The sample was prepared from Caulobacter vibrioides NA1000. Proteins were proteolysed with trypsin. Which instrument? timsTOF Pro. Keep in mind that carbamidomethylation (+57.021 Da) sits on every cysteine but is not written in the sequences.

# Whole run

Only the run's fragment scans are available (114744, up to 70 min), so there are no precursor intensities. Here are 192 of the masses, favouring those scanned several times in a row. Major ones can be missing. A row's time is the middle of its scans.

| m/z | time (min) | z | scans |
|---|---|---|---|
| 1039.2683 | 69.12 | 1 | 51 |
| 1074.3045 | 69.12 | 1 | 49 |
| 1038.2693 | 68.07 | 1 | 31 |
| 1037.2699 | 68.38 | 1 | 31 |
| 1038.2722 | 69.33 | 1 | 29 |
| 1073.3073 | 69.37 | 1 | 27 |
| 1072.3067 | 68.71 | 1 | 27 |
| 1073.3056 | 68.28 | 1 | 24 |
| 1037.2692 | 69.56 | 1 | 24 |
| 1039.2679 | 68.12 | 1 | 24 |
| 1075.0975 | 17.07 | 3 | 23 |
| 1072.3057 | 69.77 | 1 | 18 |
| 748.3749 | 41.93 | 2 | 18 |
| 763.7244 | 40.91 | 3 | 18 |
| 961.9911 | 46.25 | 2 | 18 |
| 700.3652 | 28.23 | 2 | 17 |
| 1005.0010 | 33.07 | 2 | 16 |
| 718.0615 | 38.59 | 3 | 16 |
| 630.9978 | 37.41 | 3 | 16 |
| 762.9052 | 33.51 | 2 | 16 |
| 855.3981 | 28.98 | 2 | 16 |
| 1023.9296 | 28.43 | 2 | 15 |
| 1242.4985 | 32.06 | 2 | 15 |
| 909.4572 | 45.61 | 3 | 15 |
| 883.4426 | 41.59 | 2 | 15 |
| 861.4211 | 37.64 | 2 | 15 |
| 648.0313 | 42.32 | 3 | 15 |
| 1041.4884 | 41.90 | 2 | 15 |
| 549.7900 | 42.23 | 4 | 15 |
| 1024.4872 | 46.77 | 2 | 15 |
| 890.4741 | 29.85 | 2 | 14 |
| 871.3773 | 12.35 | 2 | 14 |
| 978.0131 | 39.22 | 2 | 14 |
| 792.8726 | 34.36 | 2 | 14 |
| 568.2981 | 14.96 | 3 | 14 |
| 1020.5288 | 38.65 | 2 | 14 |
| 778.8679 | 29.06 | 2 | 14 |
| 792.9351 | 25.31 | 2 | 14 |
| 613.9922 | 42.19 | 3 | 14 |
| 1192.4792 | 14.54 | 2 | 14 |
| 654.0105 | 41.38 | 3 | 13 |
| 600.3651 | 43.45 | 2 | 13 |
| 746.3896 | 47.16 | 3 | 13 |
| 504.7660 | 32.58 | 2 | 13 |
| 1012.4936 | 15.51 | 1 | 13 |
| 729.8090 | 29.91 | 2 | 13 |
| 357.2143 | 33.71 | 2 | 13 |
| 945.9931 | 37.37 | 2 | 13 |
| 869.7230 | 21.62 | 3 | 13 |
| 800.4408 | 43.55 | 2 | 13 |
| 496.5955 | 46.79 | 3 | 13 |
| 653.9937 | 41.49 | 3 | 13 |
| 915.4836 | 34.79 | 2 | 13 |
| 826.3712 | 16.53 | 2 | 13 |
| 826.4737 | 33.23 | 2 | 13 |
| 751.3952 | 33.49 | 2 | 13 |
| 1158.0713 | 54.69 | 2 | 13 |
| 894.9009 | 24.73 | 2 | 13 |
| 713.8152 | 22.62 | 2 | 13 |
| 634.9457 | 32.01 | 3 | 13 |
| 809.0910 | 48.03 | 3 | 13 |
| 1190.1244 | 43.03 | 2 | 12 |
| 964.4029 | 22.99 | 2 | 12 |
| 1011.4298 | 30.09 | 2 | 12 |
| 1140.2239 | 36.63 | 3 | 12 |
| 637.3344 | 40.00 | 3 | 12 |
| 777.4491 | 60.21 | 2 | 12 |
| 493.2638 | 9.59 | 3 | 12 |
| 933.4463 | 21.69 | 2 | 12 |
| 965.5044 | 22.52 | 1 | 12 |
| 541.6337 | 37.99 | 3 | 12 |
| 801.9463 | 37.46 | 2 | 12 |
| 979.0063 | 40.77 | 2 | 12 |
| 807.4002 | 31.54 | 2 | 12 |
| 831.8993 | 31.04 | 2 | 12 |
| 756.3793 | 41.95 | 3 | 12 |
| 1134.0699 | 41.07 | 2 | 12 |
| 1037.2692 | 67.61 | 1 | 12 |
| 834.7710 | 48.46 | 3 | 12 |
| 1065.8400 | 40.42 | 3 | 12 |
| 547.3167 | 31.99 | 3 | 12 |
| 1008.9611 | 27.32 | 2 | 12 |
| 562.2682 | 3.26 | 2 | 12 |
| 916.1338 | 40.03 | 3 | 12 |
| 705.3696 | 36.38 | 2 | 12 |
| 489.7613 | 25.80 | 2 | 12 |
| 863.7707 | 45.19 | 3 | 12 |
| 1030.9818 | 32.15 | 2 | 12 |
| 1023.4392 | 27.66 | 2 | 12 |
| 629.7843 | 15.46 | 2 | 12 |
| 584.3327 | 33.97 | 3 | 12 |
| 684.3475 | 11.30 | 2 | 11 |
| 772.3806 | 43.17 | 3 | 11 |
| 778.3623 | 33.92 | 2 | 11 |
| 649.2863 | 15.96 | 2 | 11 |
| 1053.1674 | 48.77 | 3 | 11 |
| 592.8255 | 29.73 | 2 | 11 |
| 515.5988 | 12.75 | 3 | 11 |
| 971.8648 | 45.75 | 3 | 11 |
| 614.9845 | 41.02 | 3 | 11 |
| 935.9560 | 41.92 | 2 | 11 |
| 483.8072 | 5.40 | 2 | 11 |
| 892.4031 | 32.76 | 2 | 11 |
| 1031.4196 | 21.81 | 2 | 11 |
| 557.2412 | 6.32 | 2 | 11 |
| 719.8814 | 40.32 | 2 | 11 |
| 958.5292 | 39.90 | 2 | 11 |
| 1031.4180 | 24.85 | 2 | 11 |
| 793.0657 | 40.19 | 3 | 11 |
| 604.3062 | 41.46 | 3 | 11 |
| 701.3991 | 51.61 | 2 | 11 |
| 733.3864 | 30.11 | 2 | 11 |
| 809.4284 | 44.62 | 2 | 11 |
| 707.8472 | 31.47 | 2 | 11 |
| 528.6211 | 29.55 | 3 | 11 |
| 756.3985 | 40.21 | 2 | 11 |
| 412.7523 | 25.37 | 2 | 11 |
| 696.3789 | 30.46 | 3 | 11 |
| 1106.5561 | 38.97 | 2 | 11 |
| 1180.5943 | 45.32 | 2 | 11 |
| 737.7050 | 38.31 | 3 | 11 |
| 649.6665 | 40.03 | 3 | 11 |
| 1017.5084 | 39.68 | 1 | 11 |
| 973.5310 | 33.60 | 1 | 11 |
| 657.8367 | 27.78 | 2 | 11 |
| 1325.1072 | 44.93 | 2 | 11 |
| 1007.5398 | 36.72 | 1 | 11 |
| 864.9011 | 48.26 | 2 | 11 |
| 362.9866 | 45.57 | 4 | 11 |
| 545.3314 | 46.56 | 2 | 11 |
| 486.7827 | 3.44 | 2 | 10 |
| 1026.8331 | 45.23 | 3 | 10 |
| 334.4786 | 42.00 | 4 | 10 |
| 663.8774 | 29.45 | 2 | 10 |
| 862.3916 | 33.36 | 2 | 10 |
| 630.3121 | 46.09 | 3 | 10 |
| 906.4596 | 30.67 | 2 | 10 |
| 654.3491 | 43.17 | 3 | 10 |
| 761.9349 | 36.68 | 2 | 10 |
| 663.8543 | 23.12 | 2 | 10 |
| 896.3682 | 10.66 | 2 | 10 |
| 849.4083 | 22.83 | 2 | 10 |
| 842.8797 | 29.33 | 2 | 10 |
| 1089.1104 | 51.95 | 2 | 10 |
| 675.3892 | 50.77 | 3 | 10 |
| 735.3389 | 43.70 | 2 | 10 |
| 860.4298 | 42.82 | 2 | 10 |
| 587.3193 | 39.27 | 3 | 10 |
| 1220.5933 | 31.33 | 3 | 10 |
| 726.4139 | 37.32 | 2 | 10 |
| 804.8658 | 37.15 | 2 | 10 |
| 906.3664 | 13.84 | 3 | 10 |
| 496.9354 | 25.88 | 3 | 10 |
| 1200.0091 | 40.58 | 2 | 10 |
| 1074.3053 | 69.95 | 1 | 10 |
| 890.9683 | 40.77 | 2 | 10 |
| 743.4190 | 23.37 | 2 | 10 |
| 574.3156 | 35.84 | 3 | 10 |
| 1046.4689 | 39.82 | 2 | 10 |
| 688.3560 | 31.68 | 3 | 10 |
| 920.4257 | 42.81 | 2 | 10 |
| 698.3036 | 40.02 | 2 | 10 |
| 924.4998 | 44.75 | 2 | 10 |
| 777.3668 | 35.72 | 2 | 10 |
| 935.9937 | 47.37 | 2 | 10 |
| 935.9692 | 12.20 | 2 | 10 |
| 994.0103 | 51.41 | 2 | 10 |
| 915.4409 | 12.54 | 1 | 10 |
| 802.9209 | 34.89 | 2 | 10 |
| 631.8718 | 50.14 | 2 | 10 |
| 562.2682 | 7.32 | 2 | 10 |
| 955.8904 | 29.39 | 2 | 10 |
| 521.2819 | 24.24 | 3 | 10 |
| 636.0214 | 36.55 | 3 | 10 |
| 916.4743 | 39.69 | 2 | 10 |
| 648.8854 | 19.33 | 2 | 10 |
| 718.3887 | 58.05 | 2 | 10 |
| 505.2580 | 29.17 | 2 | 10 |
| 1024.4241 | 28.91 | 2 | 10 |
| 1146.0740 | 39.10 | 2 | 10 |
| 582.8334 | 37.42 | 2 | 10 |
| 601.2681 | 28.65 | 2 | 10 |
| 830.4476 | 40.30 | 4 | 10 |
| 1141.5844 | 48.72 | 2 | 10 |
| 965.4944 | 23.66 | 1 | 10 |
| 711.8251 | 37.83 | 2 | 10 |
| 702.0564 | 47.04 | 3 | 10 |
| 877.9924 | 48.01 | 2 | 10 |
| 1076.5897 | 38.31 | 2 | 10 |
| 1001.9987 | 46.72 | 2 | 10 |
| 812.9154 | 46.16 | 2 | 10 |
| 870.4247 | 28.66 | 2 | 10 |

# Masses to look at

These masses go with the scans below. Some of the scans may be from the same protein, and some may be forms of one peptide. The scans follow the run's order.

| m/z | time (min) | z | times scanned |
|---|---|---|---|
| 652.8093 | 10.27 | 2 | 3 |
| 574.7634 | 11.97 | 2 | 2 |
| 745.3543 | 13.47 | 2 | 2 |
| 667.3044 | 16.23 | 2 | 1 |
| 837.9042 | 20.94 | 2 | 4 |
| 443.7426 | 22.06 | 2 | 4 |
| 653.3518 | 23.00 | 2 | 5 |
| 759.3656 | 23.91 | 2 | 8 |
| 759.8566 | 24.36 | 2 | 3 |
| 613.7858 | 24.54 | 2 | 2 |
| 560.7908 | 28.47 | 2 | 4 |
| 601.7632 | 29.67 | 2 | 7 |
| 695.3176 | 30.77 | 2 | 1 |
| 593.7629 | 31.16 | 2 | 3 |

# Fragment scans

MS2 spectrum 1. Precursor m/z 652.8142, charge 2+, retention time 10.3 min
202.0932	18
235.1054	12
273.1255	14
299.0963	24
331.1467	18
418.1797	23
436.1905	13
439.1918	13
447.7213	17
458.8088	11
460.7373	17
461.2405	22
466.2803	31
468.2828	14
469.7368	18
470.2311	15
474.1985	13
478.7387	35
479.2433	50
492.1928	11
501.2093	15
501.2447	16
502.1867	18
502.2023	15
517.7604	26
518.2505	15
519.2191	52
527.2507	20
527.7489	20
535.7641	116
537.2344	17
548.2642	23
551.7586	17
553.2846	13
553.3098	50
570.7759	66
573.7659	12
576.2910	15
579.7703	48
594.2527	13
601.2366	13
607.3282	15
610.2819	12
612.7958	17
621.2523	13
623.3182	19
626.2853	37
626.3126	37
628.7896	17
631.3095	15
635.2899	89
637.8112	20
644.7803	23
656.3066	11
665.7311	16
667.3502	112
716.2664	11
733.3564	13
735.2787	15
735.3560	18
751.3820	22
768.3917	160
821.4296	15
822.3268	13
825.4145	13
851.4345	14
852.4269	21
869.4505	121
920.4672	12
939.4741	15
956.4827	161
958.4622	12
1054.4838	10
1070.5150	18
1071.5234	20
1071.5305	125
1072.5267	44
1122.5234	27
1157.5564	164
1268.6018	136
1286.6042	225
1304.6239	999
Call: FSNSTTNSYKR
Reliability: very strong, 99%
Annotation:
ion	m/z
precursor	1304.62
y10	1157.56
y8	956.48
y6	768.39
y7	869.45
y9 2+	535.76
y5	667.35
y10-NH3 2+	570.78
b5-H2O	519.22
y4	553.31
y8 2+	478.74
y3	466.28
b4-H2O	418.18
y6-NH3	751.38
y7-NH3	852.43
y9-NH3 2+ iso1	527.75
y9-NH3 2+	527.25
y9 iso1	1071.52
y8-H2O 2+	469.74
y9	1070.52
b5	537.23
y8-NH3 2+	470.23
y7-H2O	851.43
b4	436.19
b6-NH3	621.25
b8-NH3	822.33
b2	235.11

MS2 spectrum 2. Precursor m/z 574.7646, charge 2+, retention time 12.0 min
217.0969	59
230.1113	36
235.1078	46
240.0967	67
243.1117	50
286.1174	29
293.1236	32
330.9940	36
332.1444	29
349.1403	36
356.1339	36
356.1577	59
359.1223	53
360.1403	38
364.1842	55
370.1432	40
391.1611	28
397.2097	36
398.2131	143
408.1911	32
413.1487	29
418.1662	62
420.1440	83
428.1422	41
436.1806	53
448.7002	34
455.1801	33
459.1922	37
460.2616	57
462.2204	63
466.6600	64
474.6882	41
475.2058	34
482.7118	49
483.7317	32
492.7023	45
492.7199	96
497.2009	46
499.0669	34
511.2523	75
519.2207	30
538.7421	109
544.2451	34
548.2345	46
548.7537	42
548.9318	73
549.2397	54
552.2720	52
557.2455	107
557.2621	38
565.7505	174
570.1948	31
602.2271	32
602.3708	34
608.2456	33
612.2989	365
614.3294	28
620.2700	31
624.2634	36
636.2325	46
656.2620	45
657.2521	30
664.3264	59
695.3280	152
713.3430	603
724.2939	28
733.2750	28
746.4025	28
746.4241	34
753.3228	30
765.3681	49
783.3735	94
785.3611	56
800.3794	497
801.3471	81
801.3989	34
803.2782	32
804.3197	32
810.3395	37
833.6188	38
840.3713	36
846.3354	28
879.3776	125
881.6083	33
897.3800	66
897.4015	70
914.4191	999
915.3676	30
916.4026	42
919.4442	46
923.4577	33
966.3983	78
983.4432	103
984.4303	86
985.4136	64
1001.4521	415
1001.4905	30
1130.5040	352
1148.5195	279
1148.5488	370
Relative to scan 1, the neutral mass is about 156.10 Da lighter. Recurring here: that scan's b2 and b4. Shifted by that mass: scan 1's y4 to 397.21 (y3 here), y5 to 511.25 (y4 here), y6 to 612.30 (y5 here), y7 to 713.34 (y6 here), y8 to 800.38 (y7 here).
Call: FSNSTTNSYK
Reliability: very strong, 99%
Annotation:
ion	m/z
y8	914.42
y6	713.34
y7	800.38
y9	1001.45
y5	612.30
precursor	1148.52
y6-H2O	695.33
y9-H2O	983.44
y9-NH3 2+	492.72
y9-NH3	984.43
y4	511.25
y8-NH3	897.40
b4-H2O	418.17
b2-H2O	217.10
b4	436.18
b2	235.11
y3	397.21
a4	408.19
b6-H2O	620.27
b5-H2O	519.22

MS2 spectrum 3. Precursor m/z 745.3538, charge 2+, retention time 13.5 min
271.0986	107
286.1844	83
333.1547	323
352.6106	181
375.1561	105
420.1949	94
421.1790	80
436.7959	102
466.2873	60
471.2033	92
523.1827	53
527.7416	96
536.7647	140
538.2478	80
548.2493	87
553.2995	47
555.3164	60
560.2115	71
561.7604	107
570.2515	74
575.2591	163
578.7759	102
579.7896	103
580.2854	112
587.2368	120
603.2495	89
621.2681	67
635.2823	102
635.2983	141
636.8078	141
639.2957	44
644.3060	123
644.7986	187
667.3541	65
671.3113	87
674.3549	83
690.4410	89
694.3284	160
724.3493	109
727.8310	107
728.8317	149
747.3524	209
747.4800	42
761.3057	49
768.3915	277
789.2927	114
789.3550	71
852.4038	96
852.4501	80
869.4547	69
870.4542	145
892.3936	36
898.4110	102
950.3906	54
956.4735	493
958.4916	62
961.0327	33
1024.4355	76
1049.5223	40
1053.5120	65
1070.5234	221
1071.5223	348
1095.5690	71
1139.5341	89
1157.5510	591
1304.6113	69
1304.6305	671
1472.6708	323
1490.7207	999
Relative to scan 1, this peptide measures about 185.08 Da heavier. Shared peaks include scan 1's y4, y5, y6, y7, y8, y9 and y10. Shifted by that mass: scan 1's b2 to 420.19 (b4 here), b4 to 621.27 (b6 here).
Call: NAFSNSTTNSYKR
Reliability: very strong, 99%
Annotation:
ion	m/z
y11	1304.63
y10	1157.55
y8	956.47
b3	333.15
y6	768.39
y9	1070.52
y11-NH3 2+	644.31
b4	420.19
b6-H2O	603.25
y10-H2O	1139.53
y2-NH3	286.18
b10	1024.44
y7	869.45
b6	621.27
y5	667.35
y9-NH3	1053.51
y4	553.30

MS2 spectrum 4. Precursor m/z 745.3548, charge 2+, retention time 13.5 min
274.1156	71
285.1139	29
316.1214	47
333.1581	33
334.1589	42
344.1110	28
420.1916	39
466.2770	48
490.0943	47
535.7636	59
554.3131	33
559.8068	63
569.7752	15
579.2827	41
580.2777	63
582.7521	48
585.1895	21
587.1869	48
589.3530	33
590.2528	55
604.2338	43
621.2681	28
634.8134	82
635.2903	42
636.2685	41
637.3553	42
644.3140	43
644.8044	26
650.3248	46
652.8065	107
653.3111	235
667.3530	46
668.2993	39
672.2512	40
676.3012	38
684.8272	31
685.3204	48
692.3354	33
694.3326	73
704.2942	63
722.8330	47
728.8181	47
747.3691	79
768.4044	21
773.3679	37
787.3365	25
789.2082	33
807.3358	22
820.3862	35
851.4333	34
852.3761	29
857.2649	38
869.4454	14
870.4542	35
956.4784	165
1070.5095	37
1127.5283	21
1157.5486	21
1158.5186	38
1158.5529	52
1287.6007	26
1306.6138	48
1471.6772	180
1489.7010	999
The same precursor as scan 3 and at about the same time. The peaks in common include scan 3's b4, b6, y5, y6, y7, y8, y9 and y10.
Call: NAFSNSTTNSYKR
Reliability: very strong, 99%
Annotation:
ion	m/z
precursor	1489.70
y8	956.48
y11 2+	652.81
b7-H2O	704.29
y9 2+	535.76
y3	466.28
y5-NH3	650.32
y5	667.35
b6-NH3	604.23
y11-NH3 2+	644.31
y10 2+	579.28
b4	420.19
y9	1070.51
y7-H2O	851.43
b3	333.16
b6	621.27
y11-NH3	1287.60
y6	768.40
y10	1157.55
y7	869.45

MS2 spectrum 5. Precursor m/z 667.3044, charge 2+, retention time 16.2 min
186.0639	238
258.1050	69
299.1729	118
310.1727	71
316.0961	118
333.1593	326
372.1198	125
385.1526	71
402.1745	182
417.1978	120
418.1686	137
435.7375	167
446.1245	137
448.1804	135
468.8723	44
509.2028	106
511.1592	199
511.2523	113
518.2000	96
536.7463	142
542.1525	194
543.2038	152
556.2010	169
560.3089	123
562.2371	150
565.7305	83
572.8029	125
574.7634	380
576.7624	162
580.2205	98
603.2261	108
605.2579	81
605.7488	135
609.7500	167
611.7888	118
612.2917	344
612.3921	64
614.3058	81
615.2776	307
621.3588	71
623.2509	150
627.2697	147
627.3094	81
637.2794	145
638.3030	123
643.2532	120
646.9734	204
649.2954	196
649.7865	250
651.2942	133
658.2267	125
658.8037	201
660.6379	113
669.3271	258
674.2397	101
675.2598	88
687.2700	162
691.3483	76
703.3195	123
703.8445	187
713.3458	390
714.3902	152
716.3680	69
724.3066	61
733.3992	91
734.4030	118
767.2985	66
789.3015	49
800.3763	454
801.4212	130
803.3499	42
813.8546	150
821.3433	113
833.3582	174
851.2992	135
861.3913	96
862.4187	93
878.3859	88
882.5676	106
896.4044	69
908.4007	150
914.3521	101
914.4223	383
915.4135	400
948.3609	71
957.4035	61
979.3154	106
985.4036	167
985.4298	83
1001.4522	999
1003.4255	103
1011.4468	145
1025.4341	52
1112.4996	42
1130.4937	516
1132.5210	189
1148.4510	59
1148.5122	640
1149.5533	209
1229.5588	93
Against scan 3, this peptide measures about 156.10 Da lighter. Recurring here: scan 3's b3. Shifted by that mass: that scan's y5 to 511.25 (y4 here), y6 to 612.29 (y5 here), y7 to 713.35 (y6 here), y8 to 800.38 (y7 here), y9 to 914.42 (y8 here).
Call: NAFSNSTTNSYK
Reliability: very strong, 99%
Annotation:
ion	m/z
y9	1001.45
y10	1148.51
y10-H2O	1130.49
y7	800.38
y6	713.35
y8	914.42
y10 2+	574.76
y5	612.29
b3	333.16
precursor-NH3 2+	658.80
b4-H2O	402.17
y4	511.25
y2	310.17
y8-H2O	896.40

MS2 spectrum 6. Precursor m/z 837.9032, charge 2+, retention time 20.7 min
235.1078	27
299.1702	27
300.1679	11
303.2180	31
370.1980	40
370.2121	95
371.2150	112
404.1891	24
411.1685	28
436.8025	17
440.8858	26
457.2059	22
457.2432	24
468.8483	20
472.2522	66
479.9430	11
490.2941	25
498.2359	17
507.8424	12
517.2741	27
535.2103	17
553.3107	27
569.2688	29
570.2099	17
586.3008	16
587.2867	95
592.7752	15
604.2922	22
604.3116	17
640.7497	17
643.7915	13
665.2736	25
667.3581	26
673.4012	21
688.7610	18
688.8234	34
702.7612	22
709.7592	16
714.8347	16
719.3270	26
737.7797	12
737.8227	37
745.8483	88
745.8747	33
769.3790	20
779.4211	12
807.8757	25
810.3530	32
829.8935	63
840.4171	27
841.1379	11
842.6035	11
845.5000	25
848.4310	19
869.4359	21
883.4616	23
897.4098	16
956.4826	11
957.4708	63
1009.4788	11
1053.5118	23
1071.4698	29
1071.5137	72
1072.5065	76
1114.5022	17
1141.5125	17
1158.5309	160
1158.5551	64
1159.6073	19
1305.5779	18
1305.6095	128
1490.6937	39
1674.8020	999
Relative to scan 4, this peptide measures about 185.10 Da heavier. Recurring here: scan 4's y5, y7 and y8.
Call: AINAFSN[+0.9840]STTNSYKR
Reliability: moderate, 80%
Other contenders: AINAFSNSTTN[+0.9840]SYKR (very weak, 15%)
Annotation (top candidate):
ion	m/z
precursor	1674.80
y10	1158.53
y11	1305.61
b4	370.21
b6-NH3	587.29
y13 2+	745.85
y9	1071.51
y13	1490.69
y12 2+	688.82
y2	303.22
y4	553.31
b3	299.17
b5	517.27
b7	719.33
y5	667.36
y9-H2O	1053.51
y7	869.44
b6	604.31
y10-NH3	1141.51
b6-H2O	586.30
y8	956.48

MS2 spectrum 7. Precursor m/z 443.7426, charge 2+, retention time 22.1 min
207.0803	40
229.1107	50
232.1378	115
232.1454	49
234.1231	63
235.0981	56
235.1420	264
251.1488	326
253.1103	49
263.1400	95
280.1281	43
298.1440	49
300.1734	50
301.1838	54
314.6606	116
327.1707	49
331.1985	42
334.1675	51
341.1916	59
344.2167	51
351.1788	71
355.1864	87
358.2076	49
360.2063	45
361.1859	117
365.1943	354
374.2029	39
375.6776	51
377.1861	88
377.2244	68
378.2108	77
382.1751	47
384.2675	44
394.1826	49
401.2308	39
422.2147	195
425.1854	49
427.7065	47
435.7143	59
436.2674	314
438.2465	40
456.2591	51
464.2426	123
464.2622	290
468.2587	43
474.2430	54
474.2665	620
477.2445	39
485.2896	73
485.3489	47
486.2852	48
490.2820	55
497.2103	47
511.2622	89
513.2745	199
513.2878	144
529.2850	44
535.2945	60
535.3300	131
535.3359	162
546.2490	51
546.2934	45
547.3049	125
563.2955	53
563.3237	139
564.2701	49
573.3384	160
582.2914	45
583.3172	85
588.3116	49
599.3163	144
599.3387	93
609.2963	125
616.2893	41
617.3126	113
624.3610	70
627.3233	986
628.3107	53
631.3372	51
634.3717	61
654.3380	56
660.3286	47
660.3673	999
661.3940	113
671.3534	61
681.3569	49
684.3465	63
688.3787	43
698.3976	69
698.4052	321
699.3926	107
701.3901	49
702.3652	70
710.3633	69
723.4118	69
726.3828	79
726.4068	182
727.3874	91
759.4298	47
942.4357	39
Call: YVIHNVAA
Reliability: very strong, 98%
Annotation:
ion	m/z
b5	627.32
a2	235.14
b4	513.29
b2	263.14
y5	511.26
b6-NH3 2+	355.19
b6	726.38
a4	485.29
a6	698.40
y7	723.41
b3-H2O	358.21
y4	374.20

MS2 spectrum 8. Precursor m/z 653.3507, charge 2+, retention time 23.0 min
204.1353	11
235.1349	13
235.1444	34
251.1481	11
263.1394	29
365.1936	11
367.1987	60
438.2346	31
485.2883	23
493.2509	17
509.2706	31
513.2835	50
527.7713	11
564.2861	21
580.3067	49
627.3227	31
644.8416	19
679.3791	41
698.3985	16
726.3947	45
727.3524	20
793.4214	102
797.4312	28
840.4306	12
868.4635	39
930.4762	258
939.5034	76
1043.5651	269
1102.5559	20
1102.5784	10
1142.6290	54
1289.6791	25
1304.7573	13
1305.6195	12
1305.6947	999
Relative to scan 7, this peptide measures about 419.22 Da heavier. Shared peaks include that scan's b2, b4, b5 and b6. Shifted by that mass: that scan's y4 to 793.42 (y8 here), y5 to 930.48 (y9 here), y7 to 1142.63 (y11 here).
Call: YVIHNVAAAYGK
Reliability: very strong, 99%
Annotation:
ion	m/z
precursor	1305.69
y10	1043.57
y9	930.48
y8	793.42
b9	939.50
y3	367.20
y11	1142.63
b4	513.28
y6	580.31
b6	726.39
y7	679.38
b8	868.46
a2	235.14
y5	509.27
y4	438.23
b5	627.32
b2	263.14
b7	797.43
a4	485.29
precursor-NH3 2+	644.84
a6	698.40
internal-IH	251.15
y2	204.14
internal-IHN	365.19
b10	1102.58

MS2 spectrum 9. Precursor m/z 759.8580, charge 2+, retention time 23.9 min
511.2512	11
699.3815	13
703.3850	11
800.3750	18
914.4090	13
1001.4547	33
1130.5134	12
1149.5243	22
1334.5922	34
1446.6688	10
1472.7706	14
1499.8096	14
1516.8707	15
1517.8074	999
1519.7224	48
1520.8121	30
Relative to scan 5, this peptide measures about 185.11 Da heavier. Recurring here: that scan's y4, y7, y8 and y9.
Call: AIN[+0.9840]AFSNSTTNSYK
Reliability: strong, 85%
Annotation:
ion	m/z
y12	1334.59
y9	1001.45
y7	800.38
y8	914.41
y10-H2O	1130.51
y4	511.25

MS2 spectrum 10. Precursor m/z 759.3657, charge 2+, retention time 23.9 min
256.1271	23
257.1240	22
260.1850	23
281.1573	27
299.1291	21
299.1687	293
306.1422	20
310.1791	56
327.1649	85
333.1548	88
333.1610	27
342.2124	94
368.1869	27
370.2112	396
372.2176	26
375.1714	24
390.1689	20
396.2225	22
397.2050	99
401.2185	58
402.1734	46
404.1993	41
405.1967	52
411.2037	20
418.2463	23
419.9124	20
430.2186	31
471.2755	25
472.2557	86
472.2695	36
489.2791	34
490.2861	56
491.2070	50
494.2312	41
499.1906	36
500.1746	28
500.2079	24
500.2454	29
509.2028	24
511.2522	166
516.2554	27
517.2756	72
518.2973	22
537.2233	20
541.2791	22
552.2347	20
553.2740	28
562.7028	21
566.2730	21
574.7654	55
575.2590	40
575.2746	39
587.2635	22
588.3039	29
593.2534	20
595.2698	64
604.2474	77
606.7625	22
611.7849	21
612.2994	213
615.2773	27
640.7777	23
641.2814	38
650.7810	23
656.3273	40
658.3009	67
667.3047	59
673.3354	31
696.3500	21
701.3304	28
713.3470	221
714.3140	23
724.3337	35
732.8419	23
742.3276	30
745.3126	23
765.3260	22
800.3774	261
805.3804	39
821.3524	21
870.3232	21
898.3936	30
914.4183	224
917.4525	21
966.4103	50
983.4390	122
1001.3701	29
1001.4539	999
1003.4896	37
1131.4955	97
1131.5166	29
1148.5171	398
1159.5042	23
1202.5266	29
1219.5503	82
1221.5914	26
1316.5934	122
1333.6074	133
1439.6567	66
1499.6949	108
Against scan 9, this peptide measures about 0.98 Da lighter. Shared peaks include scan 9's y4, y7, y8 and y9. Shifted by that mass: that scan's y12 to 1333.61.
Call: AINAFSNSTTNSYK
Reliability: very strong, 99%
Annotation:
ion	m/z
y9	1001.45
y10	1148.52
b4	370.21
b3	299.17
y7	800.38
y8	914.42
y6	713.35
y5	612.30
y4	511.25
y12	1333.61
y9-H2O	983.44
y12-NH3	1316.59
y3	397.21
y10-NH3	1131.50
a4	342.21
internal-NAF	333.15
y11	1219.55
b5	517.28
y12-H2O 2+	658.30
y5-NH3	595.27
y12 2+	667.30
y2	310.18
y10 2+	574.77
y4-NH3	494.23
b8	805.38
a5	489.28
b5-NH3	500.25
y11-NH3	1202.53
b7-NH3	701.33
b3-H2O	281.16
internal-AFS	306.14

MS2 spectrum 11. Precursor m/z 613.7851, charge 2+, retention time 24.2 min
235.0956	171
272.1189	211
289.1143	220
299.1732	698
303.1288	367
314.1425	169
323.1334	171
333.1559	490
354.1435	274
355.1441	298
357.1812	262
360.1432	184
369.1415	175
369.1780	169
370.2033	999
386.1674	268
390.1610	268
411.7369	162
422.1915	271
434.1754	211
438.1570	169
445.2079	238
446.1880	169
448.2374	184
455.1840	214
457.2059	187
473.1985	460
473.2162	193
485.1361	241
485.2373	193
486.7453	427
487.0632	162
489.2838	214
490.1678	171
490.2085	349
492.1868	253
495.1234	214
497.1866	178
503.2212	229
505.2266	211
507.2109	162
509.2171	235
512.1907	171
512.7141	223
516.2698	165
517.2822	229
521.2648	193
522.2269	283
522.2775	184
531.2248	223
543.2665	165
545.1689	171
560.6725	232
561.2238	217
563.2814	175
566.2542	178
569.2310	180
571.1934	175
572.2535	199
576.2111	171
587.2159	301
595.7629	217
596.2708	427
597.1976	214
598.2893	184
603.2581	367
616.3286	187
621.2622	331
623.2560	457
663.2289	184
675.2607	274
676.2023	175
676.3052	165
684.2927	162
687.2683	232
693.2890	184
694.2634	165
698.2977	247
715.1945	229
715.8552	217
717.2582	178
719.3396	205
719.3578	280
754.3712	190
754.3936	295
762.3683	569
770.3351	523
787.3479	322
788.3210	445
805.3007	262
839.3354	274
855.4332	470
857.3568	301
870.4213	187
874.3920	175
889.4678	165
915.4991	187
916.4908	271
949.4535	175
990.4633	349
Compared with scan 10, this peptide measures about 291.16 Da lighter. Recurring here: that scan's b3, b4 and b5. Moved by the same mass: scan 10's y6 to 422.19 (y4 here), y7 to 509.22 (y5 here), y8 to 623.26 (y6 here), y10 to 857.36 (y8 here).
Call: AINAFSNSTTNS
Reliability: very strong, 98%
Annotation:
ion	m/z
b4	370.20
b3	299.17
y6	623.26
y3-H2O	303.13
b10-NH3	990.46
y8	857.36
y8-H2O	839.34
y4	422.19
y5-NH3	492.19
y5	509.22
b5	517.28

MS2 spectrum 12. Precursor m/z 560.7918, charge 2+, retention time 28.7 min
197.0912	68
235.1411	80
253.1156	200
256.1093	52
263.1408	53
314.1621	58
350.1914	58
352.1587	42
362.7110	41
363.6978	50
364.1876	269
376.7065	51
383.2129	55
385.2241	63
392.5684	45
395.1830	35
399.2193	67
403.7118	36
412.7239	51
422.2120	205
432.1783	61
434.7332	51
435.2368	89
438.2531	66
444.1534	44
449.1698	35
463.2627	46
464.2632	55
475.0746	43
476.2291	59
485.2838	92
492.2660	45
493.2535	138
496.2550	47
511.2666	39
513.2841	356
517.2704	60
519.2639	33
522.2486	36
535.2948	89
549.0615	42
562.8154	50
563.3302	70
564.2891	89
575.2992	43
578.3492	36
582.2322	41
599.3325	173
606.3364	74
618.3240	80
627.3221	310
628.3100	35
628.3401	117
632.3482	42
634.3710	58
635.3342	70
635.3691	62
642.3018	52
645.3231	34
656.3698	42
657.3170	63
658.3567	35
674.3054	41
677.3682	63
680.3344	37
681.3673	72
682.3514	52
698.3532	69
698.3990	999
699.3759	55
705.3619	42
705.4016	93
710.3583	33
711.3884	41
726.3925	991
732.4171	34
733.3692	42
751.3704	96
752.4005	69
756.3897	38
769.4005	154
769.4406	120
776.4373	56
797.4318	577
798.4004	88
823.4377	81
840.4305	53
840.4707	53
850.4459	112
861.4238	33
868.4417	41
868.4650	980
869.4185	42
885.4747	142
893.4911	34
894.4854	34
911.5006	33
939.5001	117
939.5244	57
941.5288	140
Relative to scan 8, the neutral mass is about 185.12 Da lighter. The peaks in common include scan 8's b2, b4, b5, b6, b7, b8 and b9. Moved by the same mass: that scan's y4 to 253.12 (y2 here).
Call: YVIHNVAAAY
Reliability: very strong, 98%
Annotation:
ion	m/z
a6	698.40
b6	726.39
b8	868.47
b7	797.43
b4	513.28
b5	627.32
internal-HNVA	422.21
y2	253.12
b9	939.50
b8-H2O	850.45
a4	485.28
a2	235.14
b7 2+	399.22
b5 2+	314.16
internal-VIHN	464.26
a8	840.47
b2	263.14
b8 2+	434.73
b6 2+	363.70
a9	911.50

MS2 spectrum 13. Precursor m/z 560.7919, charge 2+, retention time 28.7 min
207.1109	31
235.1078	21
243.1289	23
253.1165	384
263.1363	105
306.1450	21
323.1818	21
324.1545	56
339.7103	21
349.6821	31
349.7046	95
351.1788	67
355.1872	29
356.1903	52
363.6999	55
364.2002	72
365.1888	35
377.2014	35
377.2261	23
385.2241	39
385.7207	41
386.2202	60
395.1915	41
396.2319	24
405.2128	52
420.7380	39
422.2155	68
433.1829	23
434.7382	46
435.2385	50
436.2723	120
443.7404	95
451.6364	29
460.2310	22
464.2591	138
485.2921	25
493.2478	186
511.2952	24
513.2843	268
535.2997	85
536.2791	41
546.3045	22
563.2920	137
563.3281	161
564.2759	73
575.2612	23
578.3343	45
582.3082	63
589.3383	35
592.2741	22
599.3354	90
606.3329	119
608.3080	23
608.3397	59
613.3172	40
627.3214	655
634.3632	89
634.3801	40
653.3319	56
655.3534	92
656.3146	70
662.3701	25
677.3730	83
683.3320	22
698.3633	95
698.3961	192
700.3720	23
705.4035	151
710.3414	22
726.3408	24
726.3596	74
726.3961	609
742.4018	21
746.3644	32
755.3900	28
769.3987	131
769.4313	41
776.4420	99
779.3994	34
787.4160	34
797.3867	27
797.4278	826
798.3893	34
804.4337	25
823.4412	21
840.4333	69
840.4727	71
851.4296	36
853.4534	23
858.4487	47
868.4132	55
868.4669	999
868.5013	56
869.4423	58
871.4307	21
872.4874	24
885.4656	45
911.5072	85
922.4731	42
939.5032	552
The same precursor as scan 12 and at about the same time. Shared peaks include that scan's b5, b6, b6 2+, b7, b8, b8 2+, b9 and y2.
Call: YVIHNVAAAY
Reliability: very strong, 99%
Annotation:
ion	m/z
b8	868.47
b7	797.43
b5	627.32
b6	726.40
b9	939.50
y2	253.12
b4	513.28
a6	698.40
internal-VIHN	464.26
b2	263.14
a9	911.51
a8	840.47
internal-HNVA	422.22
internal-HNV	351.18
y3	324.15
b6 2+	363.70
internal-NVAA	356.19
b8 2+ iso1	435.24
y8	858.45
b8 2+	434.74
b9-NH3	922.47
y4	395.19
a7	769.43
b8-NH3	851.43
b6-NH3 2+	355.19
y6	608.31
y3-H2O	306.15
y2-H2O	235.11

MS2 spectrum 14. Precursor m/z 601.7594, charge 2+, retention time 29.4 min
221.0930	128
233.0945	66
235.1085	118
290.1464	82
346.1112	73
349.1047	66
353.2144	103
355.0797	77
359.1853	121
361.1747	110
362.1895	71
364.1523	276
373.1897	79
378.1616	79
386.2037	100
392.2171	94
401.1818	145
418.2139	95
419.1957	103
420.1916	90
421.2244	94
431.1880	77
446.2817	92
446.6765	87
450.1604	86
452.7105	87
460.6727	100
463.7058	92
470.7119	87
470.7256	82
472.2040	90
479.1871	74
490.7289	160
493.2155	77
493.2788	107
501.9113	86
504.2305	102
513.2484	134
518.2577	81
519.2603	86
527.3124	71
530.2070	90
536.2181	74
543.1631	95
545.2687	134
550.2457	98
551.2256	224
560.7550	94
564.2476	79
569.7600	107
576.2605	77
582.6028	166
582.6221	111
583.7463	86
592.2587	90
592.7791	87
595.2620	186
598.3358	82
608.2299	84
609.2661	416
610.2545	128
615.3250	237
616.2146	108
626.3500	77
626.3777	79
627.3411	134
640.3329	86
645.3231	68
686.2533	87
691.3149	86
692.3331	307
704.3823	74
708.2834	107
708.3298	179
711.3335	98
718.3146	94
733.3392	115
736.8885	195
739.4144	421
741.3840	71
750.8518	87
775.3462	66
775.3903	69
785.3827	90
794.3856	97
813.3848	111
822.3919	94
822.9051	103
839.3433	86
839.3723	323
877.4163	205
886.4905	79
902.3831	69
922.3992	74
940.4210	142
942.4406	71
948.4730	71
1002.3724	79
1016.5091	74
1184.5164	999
Call: FDTMVTM[+15.9949]ADR
Reliability: very strong, 98%
Annotation:
ion	m/z
y5	609.27
y7	839.37
b3	364.15
y6	708.33
y8	940.42
y5-CH4SO	545.27
a2	235.11
precursor-CH4SO 2+	569.76
y7 2+	420.19
y8 2+	470.71
y6-NH3	691.31
y2	290.15
y8-H2O	922.40

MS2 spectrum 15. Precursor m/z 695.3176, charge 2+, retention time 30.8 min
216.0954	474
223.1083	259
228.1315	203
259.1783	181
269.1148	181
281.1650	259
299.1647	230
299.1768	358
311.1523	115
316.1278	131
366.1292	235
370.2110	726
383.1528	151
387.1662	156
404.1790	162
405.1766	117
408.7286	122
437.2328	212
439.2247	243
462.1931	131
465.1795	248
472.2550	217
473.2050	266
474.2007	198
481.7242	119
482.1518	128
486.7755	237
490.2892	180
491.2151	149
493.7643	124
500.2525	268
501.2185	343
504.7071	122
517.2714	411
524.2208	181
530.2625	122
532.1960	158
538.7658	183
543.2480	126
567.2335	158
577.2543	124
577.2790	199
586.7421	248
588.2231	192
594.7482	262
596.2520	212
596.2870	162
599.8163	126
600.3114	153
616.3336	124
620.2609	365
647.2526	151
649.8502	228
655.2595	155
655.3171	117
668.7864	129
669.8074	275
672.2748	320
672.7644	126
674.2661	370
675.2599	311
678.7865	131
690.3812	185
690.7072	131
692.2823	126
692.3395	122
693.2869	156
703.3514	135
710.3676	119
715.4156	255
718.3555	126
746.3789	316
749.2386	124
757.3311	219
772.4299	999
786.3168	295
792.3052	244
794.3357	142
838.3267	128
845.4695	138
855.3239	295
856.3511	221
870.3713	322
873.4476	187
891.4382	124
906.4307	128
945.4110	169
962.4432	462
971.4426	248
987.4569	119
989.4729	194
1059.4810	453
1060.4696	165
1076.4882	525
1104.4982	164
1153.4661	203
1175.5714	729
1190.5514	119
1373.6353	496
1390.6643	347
Compared with scan 10, the neutral mass is about 128.10 Da lighter. Shared peaks include scan 10's b3, b4 and b5. Shifted by that mass: scan 10's y3 to 269.11 (y2 here), y4 to 383.15 (y3 here), y7 to 672.27 (y6 here), y8 to 786.32 (y7 here).
Call: AINAFSNSTTNSY
Reliability: very strong, 99%
Annotation:
ion	m/z
b4	370.21
b5	517.27
b3	299.18
y6	672.27
y7	786.32
b5-NH3	500.25
b3-H2O	281.17
y3-NH3	366.13
b10-H2O	989.47
y2	269.11
b11-NH3	1104.50
y5-H2O	567.23
y6-NH3	655.26
y3	383.15
b9	906.43
b7	718.36
b12-H2O	1190.55

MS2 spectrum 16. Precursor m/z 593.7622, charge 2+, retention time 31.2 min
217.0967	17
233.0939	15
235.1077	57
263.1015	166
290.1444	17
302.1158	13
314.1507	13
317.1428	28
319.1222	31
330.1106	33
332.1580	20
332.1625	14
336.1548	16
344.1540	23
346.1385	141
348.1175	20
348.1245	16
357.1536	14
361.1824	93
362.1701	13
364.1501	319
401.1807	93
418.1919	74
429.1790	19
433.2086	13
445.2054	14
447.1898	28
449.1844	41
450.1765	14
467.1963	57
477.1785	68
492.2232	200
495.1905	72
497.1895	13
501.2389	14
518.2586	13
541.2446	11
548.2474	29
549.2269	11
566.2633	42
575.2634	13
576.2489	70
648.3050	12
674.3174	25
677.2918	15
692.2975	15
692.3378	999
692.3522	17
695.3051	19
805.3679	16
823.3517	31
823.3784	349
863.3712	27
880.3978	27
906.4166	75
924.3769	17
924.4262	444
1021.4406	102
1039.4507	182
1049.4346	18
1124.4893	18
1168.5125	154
Compared with scan 14, this peptide measures about 15.99 Da lighter. The peaks in common include scan 14's b3 and y2. Shifted by that mass: scan 14's y6 to 692.34, y7 to 823.38, y8 to 924.43.
Call: FDTMVTMADR
Reliability: very strong, 99%
Annotation:
ion	m/z
y6	692.34
y8	924.43
y7	823.38
b3	364.15
y4	492.22
y9	1039.45
b2	263.10
b3-H2O	346.14
y9-H2O	1021.44
y3	361.18
y8-H2O	906.42
b4	495.19
b5-H2O	576.25
b4-H2O	477.18
a2	235.11
a4	467.20
internal-DTM-H2O	330.11
internal-DTMV	447.19
y3-NH3	344.15
b6	695.31
y2	290.14
a3	336.15
y7-H2O	805.37
internal-DTM	348.12
internal-TM	233.09
b6-H2O	677.29
internal-TMV	332.16
internal-TMVT	433.21
internal-TMV-H2O	314.15
y5-H2O	575.26

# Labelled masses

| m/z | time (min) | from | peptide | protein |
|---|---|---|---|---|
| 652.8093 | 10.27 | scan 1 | FSNSTTNSYKR | glnA |
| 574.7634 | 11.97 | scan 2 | FSNSTTNSYK | glnA |
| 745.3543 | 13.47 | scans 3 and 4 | NAFSNSTTNSYKR | glnA |
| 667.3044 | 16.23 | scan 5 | NAFSNSTTNSYK | glnA |
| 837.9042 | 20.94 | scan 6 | AINAFSN[+0.9840]STTNSYKR (site uncertain) | glnA |
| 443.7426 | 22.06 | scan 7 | YVIHNVAA | glnA |
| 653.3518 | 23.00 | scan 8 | YVIHNVAAAYGK | glnA |
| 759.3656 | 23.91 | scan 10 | AINAFSNSTTNSYK | glnA |
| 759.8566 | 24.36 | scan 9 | AIN[+0.9840]AFSNSTTNSYK | glnA |
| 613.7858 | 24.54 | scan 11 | AINAFSNSTTNS | glnA |
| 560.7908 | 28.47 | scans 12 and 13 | YVIHNVAAAY | glnA |
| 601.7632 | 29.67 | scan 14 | FDTMVTM[+15.9949]ADR | glnA |
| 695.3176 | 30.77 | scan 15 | AINAFSNSTTNSY | glnA |
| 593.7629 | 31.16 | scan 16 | FDTMVTMADR | glnA |

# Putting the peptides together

- Scans 1, 2, 3, 4, 5, 6, 7, 8, 9, 10, 11, 12, 13, 14, 15 and 16: 12 peptides of Glutamine synthetase (glnA, A0A0H3C9D7). These scans cover residues 226-235, 241-252 and 308-322 of its 469 residues.